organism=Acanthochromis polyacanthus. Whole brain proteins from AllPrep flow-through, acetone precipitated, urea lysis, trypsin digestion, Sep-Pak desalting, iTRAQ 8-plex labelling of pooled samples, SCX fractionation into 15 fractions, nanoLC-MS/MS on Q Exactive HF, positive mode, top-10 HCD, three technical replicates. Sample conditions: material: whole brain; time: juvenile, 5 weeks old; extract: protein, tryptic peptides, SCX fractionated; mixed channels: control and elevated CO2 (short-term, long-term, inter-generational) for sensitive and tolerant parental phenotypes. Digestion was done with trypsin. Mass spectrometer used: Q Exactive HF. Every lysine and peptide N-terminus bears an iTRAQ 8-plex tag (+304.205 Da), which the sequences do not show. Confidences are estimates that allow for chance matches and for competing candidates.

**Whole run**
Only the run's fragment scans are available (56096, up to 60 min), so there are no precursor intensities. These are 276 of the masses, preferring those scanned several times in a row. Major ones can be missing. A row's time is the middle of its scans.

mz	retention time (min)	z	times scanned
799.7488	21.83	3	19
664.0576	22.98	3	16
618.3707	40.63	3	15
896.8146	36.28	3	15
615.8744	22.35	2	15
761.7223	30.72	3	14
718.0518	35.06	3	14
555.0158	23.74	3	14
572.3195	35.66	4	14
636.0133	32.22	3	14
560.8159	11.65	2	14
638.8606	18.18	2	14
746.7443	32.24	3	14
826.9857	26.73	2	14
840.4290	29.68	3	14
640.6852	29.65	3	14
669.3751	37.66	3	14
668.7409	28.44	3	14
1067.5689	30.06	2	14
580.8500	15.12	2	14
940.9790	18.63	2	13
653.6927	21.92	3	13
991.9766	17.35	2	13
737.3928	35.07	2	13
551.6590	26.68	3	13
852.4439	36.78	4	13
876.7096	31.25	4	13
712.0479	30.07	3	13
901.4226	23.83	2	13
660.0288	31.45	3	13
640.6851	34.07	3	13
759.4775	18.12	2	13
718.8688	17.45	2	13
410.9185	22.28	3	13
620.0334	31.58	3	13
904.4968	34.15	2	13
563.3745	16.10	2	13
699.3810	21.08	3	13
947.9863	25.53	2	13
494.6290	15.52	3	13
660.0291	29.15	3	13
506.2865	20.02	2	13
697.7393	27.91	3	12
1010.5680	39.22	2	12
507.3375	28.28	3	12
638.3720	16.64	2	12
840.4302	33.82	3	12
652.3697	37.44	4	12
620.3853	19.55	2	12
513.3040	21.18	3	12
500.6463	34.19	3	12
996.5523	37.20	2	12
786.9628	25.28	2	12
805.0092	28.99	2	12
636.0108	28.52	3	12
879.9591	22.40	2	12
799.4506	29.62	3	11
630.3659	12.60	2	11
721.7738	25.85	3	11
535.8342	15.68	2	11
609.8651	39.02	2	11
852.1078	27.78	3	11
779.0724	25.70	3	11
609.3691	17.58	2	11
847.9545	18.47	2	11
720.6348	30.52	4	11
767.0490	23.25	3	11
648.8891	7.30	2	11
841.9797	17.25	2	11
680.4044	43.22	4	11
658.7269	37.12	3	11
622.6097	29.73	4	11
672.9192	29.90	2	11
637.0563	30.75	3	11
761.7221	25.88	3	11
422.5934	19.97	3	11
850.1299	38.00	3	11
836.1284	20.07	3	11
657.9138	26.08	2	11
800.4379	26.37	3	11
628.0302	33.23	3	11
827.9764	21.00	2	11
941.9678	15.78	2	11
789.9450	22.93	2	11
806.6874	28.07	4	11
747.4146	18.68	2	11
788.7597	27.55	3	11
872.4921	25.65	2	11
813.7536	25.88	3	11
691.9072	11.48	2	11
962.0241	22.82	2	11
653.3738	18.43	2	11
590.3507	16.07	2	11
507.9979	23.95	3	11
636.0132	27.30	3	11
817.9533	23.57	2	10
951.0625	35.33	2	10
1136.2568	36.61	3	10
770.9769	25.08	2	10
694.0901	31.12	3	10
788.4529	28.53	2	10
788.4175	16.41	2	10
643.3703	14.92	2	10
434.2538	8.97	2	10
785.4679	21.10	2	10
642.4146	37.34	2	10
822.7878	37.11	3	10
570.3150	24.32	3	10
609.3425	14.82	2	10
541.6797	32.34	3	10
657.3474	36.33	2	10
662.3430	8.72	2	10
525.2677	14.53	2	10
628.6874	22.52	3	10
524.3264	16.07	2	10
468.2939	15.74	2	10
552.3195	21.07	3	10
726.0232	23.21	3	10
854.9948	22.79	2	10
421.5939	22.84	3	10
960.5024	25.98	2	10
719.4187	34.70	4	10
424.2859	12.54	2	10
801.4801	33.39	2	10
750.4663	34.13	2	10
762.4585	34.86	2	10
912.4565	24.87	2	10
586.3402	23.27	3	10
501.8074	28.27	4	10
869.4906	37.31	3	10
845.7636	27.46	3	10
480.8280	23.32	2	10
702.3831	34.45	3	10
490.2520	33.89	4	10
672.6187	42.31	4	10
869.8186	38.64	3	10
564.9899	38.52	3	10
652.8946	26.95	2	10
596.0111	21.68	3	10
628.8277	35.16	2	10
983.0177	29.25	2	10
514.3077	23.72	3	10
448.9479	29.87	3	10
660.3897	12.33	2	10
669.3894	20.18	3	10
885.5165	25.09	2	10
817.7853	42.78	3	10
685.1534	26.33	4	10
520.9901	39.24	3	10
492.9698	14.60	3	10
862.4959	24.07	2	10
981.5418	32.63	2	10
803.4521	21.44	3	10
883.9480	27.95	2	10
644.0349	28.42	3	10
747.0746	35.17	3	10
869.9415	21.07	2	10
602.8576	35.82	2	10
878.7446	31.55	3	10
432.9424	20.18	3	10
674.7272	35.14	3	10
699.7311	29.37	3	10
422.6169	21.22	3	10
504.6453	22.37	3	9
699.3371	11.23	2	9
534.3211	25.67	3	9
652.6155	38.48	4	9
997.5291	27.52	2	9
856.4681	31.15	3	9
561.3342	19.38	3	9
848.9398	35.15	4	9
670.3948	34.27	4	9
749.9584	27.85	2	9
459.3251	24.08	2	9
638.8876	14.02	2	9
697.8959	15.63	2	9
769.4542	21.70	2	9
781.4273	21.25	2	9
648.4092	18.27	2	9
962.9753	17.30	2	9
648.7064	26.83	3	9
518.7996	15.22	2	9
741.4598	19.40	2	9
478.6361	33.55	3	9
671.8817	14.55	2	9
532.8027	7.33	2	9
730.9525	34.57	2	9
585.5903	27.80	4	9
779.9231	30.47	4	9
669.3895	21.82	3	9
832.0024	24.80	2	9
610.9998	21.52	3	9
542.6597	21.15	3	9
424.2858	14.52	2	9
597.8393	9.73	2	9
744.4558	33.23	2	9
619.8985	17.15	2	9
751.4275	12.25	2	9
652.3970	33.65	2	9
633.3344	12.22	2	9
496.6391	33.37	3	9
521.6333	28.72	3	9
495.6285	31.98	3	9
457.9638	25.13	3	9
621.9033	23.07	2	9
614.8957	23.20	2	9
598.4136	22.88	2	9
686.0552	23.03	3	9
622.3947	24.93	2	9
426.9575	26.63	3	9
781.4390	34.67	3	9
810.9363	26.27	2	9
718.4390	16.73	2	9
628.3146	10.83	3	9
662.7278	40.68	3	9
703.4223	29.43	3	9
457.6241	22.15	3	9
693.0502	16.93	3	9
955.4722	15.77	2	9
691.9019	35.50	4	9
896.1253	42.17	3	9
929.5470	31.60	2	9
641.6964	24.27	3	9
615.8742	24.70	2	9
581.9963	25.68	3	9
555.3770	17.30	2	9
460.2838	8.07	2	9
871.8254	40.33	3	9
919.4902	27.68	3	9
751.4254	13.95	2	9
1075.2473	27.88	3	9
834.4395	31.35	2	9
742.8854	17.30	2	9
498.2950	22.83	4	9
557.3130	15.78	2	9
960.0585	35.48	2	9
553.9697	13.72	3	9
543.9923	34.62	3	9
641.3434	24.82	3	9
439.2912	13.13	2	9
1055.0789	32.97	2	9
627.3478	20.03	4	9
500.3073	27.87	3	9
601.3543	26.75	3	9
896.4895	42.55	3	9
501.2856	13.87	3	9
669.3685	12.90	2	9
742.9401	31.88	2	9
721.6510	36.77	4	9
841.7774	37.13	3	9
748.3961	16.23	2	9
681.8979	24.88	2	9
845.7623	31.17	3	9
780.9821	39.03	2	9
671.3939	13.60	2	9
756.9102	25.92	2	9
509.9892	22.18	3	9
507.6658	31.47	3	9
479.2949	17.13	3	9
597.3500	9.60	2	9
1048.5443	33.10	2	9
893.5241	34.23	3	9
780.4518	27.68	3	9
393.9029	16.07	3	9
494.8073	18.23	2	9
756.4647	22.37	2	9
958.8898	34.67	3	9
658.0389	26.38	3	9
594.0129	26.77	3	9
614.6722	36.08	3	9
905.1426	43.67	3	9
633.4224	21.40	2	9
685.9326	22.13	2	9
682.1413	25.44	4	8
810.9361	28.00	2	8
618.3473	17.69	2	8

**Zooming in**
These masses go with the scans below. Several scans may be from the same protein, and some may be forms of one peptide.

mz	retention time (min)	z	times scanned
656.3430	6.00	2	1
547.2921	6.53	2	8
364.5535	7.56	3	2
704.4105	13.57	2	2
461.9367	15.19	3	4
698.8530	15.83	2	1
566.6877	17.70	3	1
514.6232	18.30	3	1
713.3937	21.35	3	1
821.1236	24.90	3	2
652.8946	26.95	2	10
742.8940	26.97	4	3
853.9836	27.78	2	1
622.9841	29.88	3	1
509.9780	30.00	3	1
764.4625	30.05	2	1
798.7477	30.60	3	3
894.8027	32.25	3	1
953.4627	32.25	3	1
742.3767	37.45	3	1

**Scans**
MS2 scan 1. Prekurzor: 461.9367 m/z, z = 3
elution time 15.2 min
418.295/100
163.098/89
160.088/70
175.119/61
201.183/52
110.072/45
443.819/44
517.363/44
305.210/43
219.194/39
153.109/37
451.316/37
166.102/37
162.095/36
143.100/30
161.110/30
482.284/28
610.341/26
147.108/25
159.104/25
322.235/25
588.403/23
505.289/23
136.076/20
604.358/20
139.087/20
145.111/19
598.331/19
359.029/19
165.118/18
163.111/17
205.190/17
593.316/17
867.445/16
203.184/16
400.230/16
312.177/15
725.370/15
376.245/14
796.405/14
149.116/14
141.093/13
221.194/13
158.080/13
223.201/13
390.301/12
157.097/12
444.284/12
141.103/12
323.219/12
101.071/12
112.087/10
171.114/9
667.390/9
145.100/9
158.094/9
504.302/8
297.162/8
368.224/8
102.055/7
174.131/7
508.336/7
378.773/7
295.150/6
Peptide matches:
- IVAADQGLHR, probability 99%
Ions assigned: y1 at 175.119 | y2 at 312.177 | y4 at 482.284 | y5 at 610.341 | y6 at 725.370 | y7 at 796.405 | y8 at 867.445 | b1 at 418.295 | b2 at 517.363 | b3 at 588.403 | y1-NH3 at 158.094 | y2-NH3 at 295.150 | y5-NH3 at 593.316 | y5-NH3^2+ at 297.162 | a1 at 390.301 | imm. Q at 101.071 | imm. H at 110.072 | imm. R-NH3 at 112.087 | whole tag at 305.210

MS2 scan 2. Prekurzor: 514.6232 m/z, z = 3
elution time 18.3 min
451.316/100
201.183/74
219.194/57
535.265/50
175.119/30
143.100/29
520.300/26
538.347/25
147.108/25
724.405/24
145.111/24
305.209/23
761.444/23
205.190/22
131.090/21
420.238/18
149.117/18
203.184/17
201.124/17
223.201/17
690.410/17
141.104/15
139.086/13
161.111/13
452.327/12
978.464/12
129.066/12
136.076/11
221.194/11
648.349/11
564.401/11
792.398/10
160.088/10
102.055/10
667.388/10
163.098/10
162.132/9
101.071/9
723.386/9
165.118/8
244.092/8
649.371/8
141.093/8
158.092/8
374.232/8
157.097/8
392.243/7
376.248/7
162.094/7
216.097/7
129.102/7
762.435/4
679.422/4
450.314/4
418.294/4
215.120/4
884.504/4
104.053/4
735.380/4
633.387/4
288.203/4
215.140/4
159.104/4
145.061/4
Peptide matches: no peptide assigned

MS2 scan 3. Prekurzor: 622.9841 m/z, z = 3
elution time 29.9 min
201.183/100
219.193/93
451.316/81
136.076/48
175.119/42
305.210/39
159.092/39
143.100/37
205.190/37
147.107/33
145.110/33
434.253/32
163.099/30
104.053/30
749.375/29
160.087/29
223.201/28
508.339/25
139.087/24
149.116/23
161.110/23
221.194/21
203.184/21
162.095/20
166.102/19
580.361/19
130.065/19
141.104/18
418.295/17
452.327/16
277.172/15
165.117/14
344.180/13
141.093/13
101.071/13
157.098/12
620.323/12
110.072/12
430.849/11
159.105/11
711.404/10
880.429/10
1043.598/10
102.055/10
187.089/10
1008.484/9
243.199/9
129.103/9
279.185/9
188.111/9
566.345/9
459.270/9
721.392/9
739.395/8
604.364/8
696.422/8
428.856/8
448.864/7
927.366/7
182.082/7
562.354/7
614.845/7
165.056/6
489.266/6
Peptide matches:
- EWEMQFMEK picked at isotope +1, probability 99%
Ions assigned: y1 at 451.316 | y2 at 580.361 | y3 at 711.404 | b1 at 434.253 | b2 at 620.323 | b3 at 749.375 | b4 at 880.429 | b5 at 1008.484 | y2-H2O at 562.354 | a3 at 721.392 | imm. Q at 101.071 | imm. E at 102.055 | imm. M at 104.053 | imm. W at 159.092 | whole tag at 305.210

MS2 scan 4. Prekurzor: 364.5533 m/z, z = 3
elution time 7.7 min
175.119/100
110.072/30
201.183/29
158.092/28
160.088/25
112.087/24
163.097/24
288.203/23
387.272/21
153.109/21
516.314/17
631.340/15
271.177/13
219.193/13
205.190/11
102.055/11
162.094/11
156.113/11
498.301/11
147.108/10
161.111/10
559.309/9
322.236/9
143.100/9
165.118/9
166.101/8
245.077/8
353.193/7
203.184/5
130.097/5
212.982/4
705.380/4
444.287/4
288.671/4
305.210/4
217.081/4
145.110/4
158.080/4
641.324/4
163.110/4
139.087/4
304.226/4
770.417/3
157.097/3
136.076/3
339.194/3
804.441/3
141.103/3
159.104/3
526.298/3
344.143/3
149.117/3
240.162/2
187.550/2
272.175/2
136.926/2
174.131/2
Peptide matches:
- DGVEVIR, probability 30%
- ANSQVLR, probability 30%
The fragments do not clearly separate these candidates.
Ions assigned (top candidate): y1 at 175.119 | y2 at 288.203 | y3 at 387.272 | y4 at 516.314 | b5 at 804.441 | y1-NH3 at 158.092 | y2-NH3 at 271.177 | y4-H2O at 498.301 | imm. E at 102.055 | imm. R-NH3 at 112.087 | whole tag at 305.210

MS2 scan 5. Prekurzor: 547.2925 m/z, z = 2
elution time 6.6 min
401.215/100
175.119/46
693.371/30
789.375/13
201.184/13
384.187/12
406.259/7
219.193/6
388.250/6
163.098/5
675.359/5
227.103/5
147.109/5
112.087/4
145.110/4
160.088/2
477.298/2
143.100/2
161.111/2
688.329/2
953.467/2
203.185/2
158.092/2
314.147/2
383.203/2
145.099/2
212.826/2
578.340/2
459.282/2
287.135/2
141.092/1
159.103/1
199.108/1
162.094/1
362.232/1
Peptide matches:
- TATDPER, probability 98%
Ions assigned: y1 at 175.119 | y3 at 401.215 | y6 at 688.329 | b1 at 406.259 | b2 at 477.298 | b3 at 578.340 | b4 at 693.371 | y1-NH3 at 158.092 | y2-NH3 at 287.135 | y3-H2O at 383.203 | y3-NH3 at 384.187 | b2-H2O at 459.282 | b4-H2O at 675.359 | int(PE-CO) at 199.108 | int(PE) at 227.103 | imm. R-NH3 at 112.087

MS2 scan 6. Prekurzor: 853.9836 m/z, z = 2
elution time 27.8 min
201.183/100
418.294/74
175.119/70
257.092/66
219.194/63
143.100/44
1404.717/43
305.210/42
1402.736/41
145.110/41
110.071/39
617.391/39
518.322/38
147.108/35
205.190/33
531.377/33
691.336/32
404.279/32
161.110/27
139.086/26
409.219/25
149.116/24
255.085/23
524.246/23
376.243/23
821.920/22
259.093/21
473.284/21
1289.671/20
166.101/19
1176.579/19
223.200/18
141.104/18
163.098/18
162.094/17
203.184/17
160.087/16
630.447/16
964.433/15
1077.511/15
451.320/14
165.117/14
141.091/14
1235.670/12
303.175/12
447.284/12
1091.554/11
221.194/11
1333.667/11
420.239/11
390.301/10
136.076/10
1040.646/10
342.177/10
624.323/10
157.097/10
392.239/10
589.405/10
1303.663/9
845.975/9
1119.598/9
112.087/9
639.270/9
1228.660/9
Peptide matches:
- LIVLASDGSSTPSR, probability 90%
Ions assigned: y1 at 175.119 | y7 at 691.336 | y10 at 964.433 | y11 at 1077.511 | y12 at 1176.579 | y13 at 1289.671 | b1 at 418.294 | b2 at 531.377 | b3 at 630.447 | y3-NH3 at 342.177 | a1 at 390.301 | imm. R-NH3 at 112.087 | whole tag at 305.210

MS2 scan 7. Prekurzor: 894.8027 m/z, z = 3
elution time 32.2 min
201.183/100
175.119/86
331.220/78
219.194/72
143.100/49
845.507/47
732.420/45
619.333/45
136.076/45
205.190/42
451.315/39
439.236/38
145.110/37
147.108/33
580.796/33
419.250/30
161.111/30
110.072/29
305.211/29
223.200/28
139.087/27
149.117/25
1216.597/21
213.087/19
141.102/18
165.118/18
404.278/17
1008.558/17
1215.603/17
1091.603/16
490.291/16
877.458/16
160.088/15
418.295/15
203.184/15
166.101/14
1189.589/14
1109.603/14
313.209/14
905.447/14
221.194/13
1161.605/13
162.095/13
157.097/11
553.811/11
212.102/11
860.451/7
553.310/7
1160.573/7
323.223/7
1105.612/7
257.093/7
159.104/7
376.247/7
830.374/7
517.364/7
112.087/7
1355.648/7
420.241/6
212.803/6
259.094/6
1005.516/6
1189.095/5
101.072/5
Peptide matches:
- NAEIIYTLSPDAPDGFNIDRR picked at isotope +1, probability 99%
Ions assigned: y1 at 175.119 | y2 at 331.220 | y7 at 877.458 | y7^2+ at 439.236 | y10 at 1160.573 | y10^2+ at 580.796 | b1 at 419.250 | b2 at 490.291 | b3 at 619.333 | b4 at 732.420 | b5 at 845.507 | b6 at 1008.558 | b7 at 1109.603 | y2-H2O at 313.209 | y7-NH3 at 860.451 | y12-NH3 at 1355.648 | b7-H2O at 1091.603 | imm. R-NH3 at 112.087 | imm. Y at 136.076 | whole tag at 305.211

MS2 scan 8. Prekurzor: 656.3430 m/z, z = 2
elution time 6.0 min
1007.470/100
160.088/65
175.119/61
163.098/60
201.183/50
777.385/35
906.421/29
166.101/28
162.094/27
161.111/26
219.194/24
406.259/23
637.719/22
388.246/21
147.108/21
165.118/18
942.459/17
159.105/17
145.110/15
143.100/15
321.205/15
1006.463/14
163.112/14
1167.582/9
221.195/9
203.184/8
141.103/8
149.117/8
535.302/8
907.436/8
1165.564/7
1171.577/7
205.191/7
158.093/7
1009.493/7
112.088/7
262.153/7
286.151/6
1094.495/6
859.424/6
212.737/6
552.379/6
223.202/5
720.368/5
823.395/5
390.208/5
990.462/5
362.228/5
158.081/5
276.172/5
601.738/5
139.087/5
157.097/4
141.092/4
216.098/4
Peptide matches:
- TEGGSSVSQR, probability 99%
Ions assigned: y1 at 175.119 | y3 at 390.208 | y7 at 720.368 | y8 at 777.385 | y9 at 906.421 | b1 at 406.259 | b2 at 535.302 | b6 at 823.395 | b8 at 1009.493 | y1-NH3 at 158.093 | y2-NH3 at 286.151 | imm. R-NH3 at 112.088

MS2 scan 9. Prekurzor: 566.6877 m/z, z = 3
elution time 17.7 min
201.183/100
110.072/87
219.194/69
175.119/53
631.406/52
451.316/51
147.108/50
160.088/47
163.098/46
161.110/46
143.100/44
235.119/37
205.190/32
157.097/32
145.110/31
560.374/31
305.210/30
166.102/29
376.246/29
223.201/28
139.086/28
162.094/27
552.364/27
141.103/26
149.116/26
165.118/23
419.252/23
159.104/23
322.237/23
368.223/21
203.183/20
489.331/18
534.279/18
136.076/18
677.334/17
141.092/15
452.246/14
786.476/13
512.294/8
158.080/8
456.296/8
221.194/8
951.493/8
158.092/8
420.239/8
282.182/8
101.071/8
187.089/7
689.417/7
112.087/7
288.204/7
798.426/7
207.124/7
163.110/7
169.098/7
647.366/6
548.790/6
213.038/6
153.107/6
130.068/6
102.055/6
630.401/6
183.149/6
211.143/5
Peptide matches:
- ALAAPLAPHTK, probability 99%
Ions assigned: y1 at 451.316 | y2 at 552.364 | y3 at 689.417 | y4 at 786.476 | b1 at 376.246 | b2 at 489.331 | b3 at 560.374 | b4 at 631.406 | int(APL) at 282.182 | imm. H at 110.072 | whole tag at 305.210

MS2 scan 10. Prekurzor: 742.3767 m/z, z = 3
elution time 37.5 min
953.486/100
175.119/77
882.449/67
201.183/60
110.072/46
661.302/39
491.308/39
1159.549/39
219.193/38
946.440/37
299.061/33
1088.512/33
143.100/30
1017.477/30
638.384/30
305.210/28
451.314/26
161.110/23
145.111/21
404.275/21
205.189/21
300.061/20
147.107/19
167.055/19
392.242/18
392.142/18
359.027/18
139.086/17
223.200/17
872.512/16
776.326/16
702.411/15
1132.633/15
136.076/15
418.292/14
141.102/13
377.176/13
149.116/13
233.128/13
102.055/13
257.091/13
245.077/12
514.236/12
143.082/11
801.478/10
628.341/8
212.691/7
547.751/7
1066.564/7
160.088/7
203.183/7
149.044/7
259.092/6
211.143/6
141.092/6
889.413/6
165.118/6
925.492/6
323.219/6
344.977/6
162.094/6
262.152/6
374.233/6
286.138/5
Peptide matches:
- SVFEDAIAAAGLDFHSDR, probability 99%
Ions assigned: y1 at 175.119 | y3 at 377.176 | y4 at 514.236 | y5 at 661.302 | y6 at 776.326 | y7 at 889.413 | y8 at 946.440 | y9 at 1017.477 | y10 at 1088.512 | y11 at 1159.549 | b1 at 392.242 | b2 at 491.308 | b3 at 638.384 | b5 at 882.449 | b6 at 953.486 | b7 at 1066.564 | a6 at 925.492 | int(AA) at 143.082 | int(ED) at 245.077 | int(GLD) at 286.138 | int(FED) at 392.142 | imm. E at 102.055 | imm. H at 110.072 | whole tag at 305.210

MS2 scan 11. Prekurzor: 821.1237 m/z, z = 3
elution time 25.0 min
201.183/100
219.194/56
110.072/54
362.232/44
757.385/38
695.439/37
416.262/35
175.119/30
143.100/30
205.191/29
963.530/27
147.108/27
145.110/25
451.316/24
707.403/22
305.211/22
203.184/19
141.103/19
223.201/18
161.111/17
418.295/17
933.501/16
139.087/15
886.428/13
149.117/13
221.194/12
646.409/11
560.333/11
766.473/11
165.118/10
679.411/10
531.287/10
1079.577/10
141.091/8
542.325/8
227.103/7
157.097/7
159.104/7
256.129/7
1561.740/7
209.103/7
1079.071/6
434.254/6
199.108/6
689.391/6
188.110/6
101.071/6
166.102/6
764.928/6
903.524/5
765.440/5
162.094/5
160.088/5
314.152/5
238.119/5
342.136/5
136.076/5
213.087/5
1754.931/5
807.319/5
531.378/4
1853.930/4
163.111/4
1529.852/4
Peptide matches:
- GPTFPEPLKEPEDLQR, probability 99%
Ions assigned: y1 at 175.119 | y3 at 416.262 | y4 at 531.287 | y6 at 757.385 | y7 at 886.428 | y10^2+ at 764.928 | b1 at 362.232 | b3 at 560.333 | b4 at 707.403 | b6 at 933.501 | b3-H2O at 542.325 | b4-H2O at 689.391 | a4 at 679.411 | imm. Q at 101.071 | whole tag at 305.211
Probably mixed in: LLDTTDPDEEQHAPFK, charge 3, m/z 822.10; its peaks: y1 at 451.316 | b2 at 531.378 | b3 at 646.409 | y3 at 695.439 | y4 at 766.473 | b6 at 963.530

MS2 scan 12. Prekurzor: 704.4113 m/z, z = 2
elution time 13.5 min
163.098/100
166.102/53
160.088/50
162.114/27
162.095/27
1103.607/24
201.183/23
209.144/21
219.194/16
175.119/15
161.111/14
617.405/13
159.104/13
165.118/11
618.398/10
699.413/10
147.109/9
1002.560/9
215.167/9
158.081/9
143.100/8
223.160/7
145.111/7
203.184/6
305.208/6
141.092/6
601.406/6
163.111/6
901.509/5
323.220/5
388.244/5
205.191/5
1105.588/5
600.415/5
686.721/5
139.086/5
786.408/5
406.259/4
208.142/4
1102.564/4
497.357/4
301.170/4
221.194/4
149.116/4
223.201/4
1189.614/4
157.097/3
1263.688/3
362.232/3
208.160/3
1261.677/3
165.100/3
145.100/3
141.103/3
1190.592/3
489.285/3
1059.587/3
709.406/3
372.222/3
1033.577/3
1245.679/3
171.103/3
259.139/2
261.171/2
Peptide matches:
- TTTTPGAVVTR, probability 90%
Ions assigned: y1 at 175.119 | y7 at 699.413 | y9 at 901.509 | y10 at 1002.560 | b1 at 406.259 | b4 at 709.406 | b8 at 1033.577 | y2-NH3 at 259.139

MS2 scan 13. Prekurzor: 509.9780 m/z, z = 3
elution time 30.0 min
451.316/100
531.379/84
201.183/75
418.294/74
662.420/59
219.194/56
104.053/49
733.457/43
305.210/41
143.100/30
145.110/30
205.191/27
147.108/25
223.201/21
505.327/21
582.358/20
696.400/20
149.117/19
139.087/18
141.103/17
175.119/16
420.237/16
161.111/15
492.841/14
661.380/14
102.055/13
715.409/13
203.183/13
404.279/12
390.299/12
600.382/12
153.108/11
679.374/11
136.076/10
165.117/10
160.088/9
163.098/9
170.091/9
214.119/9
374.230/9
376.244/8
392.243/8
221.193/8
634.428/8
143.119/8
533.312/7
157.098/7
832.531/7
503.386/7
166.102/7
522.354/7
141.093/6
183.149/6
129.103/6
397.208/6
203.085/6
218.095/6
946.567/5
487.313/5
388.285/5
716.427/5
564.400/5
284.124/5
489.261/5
Peptide matches:
- ILMAVNMK, probability 99%
Ions assigned: y1 at 451.316 | y2 at 582.358 | y3 at 696.400 | b1 at 418.294 | b2 at 531.379 | b3 at 662.420 | b4 at 733.457 | b5 at 832.531 | b6 at 946.567 | y3-NH3 at 679.374 | a1 at 390.299 | a2 at 503.386 | a3 at 634.428 | int(MA) at 203.085 | int(VN) at 214.119 | imm. M at 104.053 | whole tag at 305.210

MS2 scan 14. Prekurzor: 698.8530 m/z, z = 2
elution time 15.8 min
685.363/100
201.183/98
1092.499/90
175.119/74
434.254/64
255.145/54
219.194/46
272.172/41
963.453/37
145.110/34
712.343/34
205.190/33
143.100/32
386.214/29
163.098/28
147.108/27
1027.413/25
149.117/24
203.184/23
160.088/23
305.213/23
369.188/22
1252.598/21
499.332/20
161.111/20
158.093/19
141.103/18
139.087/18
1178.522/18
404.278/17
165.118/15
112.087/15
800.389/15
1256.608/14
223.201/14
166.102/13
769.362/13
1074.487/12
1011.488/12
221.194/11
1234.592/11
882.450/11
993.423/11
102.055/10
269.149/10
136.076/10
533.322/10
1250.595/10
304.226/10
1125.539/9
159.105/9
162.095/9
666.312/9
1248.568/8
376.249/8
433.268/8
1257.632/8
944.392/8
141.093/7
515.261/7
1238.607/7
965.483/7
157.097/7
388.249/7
Peptide matches:
- EYDGLENPR, probability 99%
Ions assigned: y1 at 175.119 | y2 at 272.172 | y3 at 386.214 | y4 at 515.261 | y6 at 685.363 | y7 at 800.389 | y8 at 963.453 | b1 at 434.254 | b3 at 712.343 | b4 at 769.362 | b5 at 882.450 | b6 at 1011.488 | b7 at 1125.539 | y1-NH3 at 158.093 | y2-NH3 at 255.145 | y3-NH3 at 369.188 | imm. E at 102.055 | imm. R-NH3 at 112.087 | imm. Y at 136.076 | whole tag at 305.213

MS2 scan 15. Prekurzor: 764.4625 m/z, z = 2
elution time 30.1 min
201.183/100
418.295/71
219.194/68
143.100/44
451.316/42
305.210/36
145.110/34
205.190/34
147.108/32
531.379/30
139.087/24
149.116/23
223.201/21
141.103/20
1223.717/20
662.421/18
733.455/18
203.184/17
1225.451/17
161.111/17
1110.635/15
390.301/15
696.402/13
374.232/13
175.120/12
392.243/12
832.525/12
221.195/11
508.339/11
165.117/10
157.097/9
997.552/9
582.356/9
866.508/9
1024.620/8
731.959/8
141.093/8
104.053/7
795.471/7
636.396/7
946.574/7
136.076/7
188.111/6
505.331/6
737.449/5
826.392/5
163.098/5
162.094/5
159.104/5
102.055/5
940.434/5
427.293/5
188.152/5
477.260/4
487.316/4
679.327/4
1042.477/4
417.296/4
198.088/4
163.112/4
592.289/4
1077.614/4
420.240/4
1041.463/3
Same neutral mass as scan 13, at another charge and at about the same time. Recurring here: that scan's b2, b3, b4, b5, b6, y1, y2 and y3.
Peptide matches:
- ILMAVNMK, probability 99%
Ions assigned: y1 at 451.316 | y2 at 582.356 | y3 at 696.402 | y4 at 795.471 | y5 at 866.508 | y6 at 997.552 | y7 at 1110.635 | b1 at 418.295 | b2 at 531.379 | b3 at 662.421 | b4 at 733.455 | b5 at 832.525 | b6 at 946.574 | b7 at 1077.614 | a1 at 390.301 | imm. M at 104.053 | whole tag at 305.210

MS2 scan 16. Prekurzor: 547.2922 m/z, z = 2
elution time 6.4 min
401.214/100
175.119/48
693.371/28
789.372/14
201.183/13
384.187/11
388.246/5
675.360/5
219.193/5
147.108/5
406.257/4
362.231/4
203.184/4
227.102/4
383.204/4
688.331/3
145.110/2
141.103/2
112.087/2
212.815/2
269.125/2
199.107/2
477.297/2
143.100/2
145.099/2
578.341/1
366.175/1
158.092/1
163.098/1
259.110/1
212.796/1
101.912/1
The same precursor as scan 5 and at about the same time. Shared peaks include that scan's b1, b2, b3, b4, y1, y3 and y6.
Peptide matches:
- TATDPER, probability 98%
Ions assigned: y1 at 175.119 | y3 at 401.214 | y6 at 688.331 | b1 at 406.257 | b2 at 477.297 | b3 at 578.341 | b4 at 693.371 | y1-NH3 at 158.092 | y3-H2O at 383.204 | y3-NH3 at 384.187 | b4-H2O at 675.360 | int(PE-CO) at 199.107 | int(PE) at 227.102 | imm. R-NH3 at 112.087

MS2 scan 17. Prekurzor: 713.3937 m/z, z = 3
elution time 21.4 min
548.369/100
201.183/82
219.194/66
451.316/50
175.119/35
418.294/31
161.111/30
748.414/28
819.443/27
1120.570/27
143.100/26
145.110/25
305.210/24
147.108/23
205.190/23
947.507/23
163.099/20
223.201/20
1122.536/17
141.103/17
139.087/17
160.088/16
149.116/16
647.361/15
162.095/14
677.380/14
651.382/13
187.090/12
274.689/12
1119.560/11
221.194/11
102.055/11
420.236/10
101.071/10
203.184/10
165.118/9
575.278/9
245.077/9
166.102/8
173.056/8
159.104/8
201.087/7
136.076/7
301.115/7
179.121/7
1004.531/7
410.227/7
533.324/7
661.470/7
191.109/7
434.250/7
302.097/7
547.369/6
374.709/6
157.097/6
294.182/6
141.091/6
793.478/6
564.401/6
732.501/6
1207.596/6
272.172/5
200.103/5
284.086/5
Peptide matches:
- LGSDAAQGDEASALPK, probability 90%
Ions assigned: y1 at 451.316 | y2 at 548.369 | y2^2+ at 274.689 | y4 at 732.501 | b1 at 418.294 | b4 at 677.380 | b5 at 748.414 | b6 at 819.443 | b7 at 947.507 | b8 at 1004.531 | b9 at 1119.560 | int(GDE-H2O) at 284.086 | int(QGD) at 301.115 | int(GDE) at 302.097 | imm. Q at 101.071 | imm. E at 102.055 | whole tag at 305.210

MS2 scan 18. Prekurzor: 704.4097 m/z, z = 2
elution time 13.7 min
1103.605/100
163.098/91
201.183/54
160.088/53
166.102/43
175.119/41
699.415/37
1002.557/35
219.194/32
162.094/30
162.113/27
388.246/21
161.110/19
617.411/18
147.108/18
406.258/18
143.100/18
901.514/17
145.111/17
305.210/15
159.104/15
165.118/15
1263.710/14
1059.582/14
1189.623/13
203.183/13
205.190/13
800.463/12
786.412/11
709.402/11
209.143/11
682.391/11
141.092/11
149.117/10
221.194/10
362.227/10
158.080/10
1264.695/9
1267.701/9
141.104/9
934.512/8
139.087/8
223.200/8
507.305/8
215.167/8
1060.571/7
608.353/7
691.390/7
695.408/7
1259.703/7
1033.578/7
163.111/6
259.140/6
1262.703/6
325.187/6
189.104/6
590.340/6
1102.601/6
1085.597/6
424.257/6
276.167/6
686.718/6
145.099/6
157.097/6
Same precursor as scan 12 and at about the same time. Shared peaks include that scan's b1, b4, b8, y1, y7, y9 and y10.
Peptide matches:
- TTTTPGAVVTR, probability 99%
Ions assigned: y1 at 175.119 | y2 at 276.167 | y7 at 699.415 | y8 at 800.463 | y9 at 901.514 | y10 at 1002.557 | b1 at 406.258 | b2 at 507.305 | b3 at 608.353 | b4 at 709.402 | b7 at 934.512 | b8 at 1033.578 | y2-NH3 at 259.140 | y7-NH3 at 682.391 | b3-H2O at 590.340 | b4-H2O at 691.390 | precursor-H2O^2+ at 695.408 | int(PGAV) at 325.187 | int(PGAVV) at 424.257 | whole tag at 305.210

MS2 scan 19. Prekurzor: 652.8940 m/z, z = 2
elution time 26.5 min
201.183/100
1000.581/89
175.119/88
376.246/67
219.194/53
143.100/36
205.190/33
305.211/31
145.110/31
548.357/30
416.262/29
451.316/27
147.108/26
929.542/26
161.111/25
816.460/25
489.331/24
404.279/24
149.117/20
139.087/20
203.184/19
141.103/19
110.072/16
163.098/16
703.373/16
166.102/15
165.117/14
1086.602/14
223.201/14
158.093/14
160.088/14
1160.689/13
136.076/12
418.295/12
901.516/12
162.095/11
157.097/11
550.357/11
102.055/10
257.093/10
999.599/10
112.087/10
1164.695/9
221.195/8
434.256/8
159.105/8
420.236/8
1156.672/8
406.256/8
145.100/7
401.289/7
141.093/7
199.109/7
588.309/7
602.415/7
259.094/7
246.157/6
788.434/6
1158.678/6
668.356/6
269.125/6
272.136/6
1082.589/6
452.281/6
Peptide matches:
- AIISALGAER, probability 90%
Ions assigned: y1 at 175.119 | y7 at 703.373 | y8 at 816.460 | y9 at 929.542 | b1 at 376.246 | b2 at 489.331 | b3 at 602.415 | y1-NH3 at 158.093 | imm. E at 102.055 | imm. R-NH3 at 112.087 | whole tag at 305.211

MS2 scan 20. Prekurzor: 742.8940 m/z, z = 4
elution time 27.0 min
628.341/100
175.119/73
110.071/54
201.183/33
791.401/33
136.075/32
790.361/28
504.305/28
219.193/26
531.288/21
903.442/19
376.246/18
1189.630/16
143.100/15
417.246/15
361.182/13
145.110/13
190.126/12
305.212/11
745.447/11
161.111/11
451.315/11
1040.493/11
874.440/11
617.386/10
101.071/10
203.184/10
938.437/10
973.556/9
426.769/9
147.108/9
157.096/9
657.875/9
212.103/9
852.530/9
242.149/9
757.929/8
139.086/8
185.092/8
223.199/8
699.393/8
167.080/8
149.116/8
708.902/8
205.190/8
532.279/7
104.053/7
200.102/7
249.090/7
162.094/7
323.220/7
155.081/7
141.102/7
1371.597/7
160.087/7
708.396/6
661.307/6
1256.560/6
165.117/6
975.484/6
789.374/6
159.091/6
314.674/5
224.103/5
Peptide matches: no reliable match

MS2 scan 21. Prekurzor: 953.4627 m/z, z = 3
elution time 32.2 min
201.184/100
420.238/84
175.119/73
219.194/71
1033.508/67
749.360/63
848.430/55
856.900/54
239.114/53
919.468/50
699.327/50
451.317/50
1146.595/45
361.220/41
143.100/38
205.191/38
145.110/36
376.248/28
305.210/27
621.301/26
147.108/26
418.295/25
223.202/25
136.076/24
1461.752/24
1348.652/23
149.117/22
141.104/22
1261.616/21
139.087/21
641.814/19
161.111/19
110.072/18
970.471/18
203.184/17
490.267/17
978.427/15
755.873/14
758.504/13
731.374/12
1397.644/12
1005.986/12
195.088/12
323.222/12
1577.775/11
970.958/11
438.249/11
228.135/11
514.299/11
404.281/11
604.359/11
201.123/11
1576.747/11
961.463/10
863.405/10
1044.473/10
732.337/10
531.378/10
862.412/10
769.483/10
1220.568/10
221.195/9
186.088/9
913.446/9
Peptide matches:
- DALRDEYDDLSDLNAVQMESVR, probability 99%
Ions assigned: y1 at 175.119 | y3 at 361.220 | y4 at 490.267 | y5 at 621.301 | y6 at 749.360 | y7 at 848.430 | y8 at 919.468 | y9 at 1033.508 | y10 at 1146.595 | y11 at 1261.616 | y12 at 1348.652 | y13 at 1461.752 | y13^2+ at 731.374 | y14 at 1576.747 | b1 at 420.238 | b3 at 604.359 | b5^2+ at 438.249 | b8^2+ at 641.814 | b9 at 1397.644 | b9^2+ at 699.327 | b10^2+ at 755.873 | b12^2+ at 856.900 | b13^2+ at 913.446 | b14^2+ at 970.471 | b15^2+ at 1005.986 | y6-NH3 at 732.337 | b14-H2O^2+ at 961.463 | int(NA) at 186.088 | int(LS) at 201.123 | int(LN) at 228.135 | imm. Y at 136.076 | whole tag at 305.210

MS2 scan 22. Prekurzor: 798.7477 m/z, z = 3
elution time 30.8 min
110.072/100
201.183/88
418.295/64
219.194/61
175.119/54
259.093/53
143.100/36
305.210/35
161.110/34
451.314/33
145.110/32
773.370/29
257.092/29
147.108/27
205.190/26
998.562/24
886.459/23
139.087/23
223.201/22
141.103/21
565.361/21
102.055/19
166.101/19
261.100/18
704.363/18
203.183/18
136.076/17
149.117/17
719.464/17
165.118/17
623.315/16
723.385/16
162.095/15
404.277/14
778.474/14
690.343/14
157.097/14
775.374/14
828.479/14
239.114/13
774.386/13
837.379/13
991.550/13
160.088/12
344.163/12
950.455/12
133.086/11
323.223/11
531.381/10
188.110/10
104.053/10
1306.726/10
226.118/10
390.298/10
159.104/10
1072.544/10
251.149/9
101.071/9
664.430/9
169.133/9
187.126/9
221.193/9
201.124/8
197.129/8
Peptide matches: not identified

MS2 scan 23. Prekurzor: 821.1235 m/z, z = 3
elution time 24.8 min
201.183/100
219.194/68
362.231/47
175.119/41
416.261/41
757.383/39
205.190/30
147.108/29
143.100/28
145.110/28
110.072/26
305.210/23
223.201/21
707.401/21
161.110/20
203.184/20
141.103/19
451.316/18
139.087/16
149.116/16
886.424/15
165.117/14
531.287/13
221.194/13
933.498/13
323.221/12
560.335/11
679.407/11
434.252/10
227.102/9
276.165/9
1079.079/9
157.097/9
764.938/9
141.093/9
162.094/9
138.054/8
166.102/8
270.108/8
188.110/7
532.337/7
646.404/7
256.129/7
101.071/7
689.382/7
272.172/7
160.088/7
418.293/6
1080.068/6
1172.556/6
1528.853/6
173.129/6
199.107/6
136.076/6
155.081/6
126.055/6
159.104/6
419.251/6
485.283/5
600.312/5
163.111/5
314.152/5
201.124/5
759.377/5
Same precursor as scan 11 and at about the same time. Recurring here: that scan's b4, b6, y1, y3, y4, y6, y7 and y10^2+.
Peptide matches:
- GPTFPEPLKEPEDLQR, probability 99%
Ions assigned: y1 at 175.119 | y3 at 416.261 | y4 at 531.287 | y6 at 757.383 | y7 at 886.424 | y10 at 1528.853 | y10^2+ at 764.938 | b1 at 362.231 | b3 at 560.335 | b4 at 707.401 | b6 at 933.498 | a3 at 532.337 | a4 at 679.407 | imm. Q at 101.071 | whole tag at 305.210

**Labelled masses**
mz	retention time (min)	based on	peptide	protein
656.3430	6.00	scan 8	TEGGSSVSQR	GCN1 activator of EIF2AK4 (A0A3Q1GAD8)
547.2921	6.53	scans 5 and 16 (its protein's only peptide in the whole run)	TATDPER	Synaptophysin b (A0A3Q1H1V7) (rests on one peptide)
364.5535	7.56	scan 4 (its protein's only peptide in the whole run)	DGVEVIR (only a guess)	Fc receptor-like A (A0A3Q1GW56), if the peptide is right (rests on one peptide)
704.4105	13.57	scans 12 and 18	TTTTPGAVVTR	Protocadherin 11 (A0A3Q1FTH4)
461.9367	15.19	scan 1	IVAADQGLHR	Protocadherin 11 (A0A3Q1FTH4)
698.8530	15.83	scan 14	EYDGLENPR	Progesterone receptor membrane component 2 (A0A3Q1FIG9)
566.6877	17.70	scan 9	ALAAPLAPHTK	Pre-mRNA-processing factor 39-like (A0A3Q1EZV7)
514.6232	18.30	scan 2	unknown	-
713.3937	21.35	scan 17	LGSDAAQGDEASALPK	Progesterone receptor membrane component 2 (A0A3Q1FIG9)
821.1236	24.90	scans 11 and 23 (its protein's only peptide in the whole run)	GPTFPEPLKEPEDLQR	Uroporphyrinogen decarboxylase (A0A3Q1HYE7) (rests on one peptide)
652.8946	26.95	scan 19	AIISALGAER	GCN1 activator of EIF2AK4 (A0A3Q1GAD8)
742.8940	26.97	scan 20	unknown	-
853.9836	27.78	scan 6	LIVLASDGSSTPSR	Protocadherin 11 (A0A3Q1FTH4)
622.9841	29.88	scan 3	EWEMQFMEK picked at isotope +1	Progesterone receptor membrane component 2 (A0A3Q1FIG9)
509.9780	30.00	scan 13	ILMAVNMK	Progesterone receptor membrane component 2 (A0A3Q1FIG9)
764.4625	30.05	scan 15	ILMAVNMK	Progesterone receptor membrane component 2 (A0A3Q1FIG9)
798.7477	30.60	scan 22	unknown	-
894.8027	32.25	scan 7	NAEIIYTLSPDAPDGFNIDRR picked at isotope +1	Protocadherin 11 (A0A3Q1FTH4)
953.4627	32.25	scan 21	DALRDEYDDLSDLNAVQMESVR	Progesterone receptor membrane component 2 (A0A3Q1FIG9)
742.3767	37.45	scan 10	SVFEDAIAAAGLDFHSDR	Pre-mRNA-processing factor 39-like (A0A3Q1EZV7)

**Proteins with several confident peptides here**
- Scans 1, 6, 7, 12 and 18: 4 peptides of Protocadherin 11 (A0A3Q1FTH4). These scans cover residues 325-338, 498-518, 687-697 and 746-755 of its 1268 residues.
- Scans 3, 13, 14, 15, 17 and 21: 5 peptides of Progesterone receptor membrane component 2 (A0A3Q1FIG9). These scans cover residues 57-72, 85-101 and 138-168 of its 198 residues.
- Scans 8 and 19: 2 peptides of GCN1 activator of EIF2AK4 (A0A3Q1GAD8). These scans cover residues 1703-1712 and 2373-2382 of its 2503 residues.
- Scans 9 and 10: 2 peptides of Pre-mRNA-processing factor 39-like (A0A3Q1EZV7). These scans cover residues 185-202 and 592-602 of its 727 residues.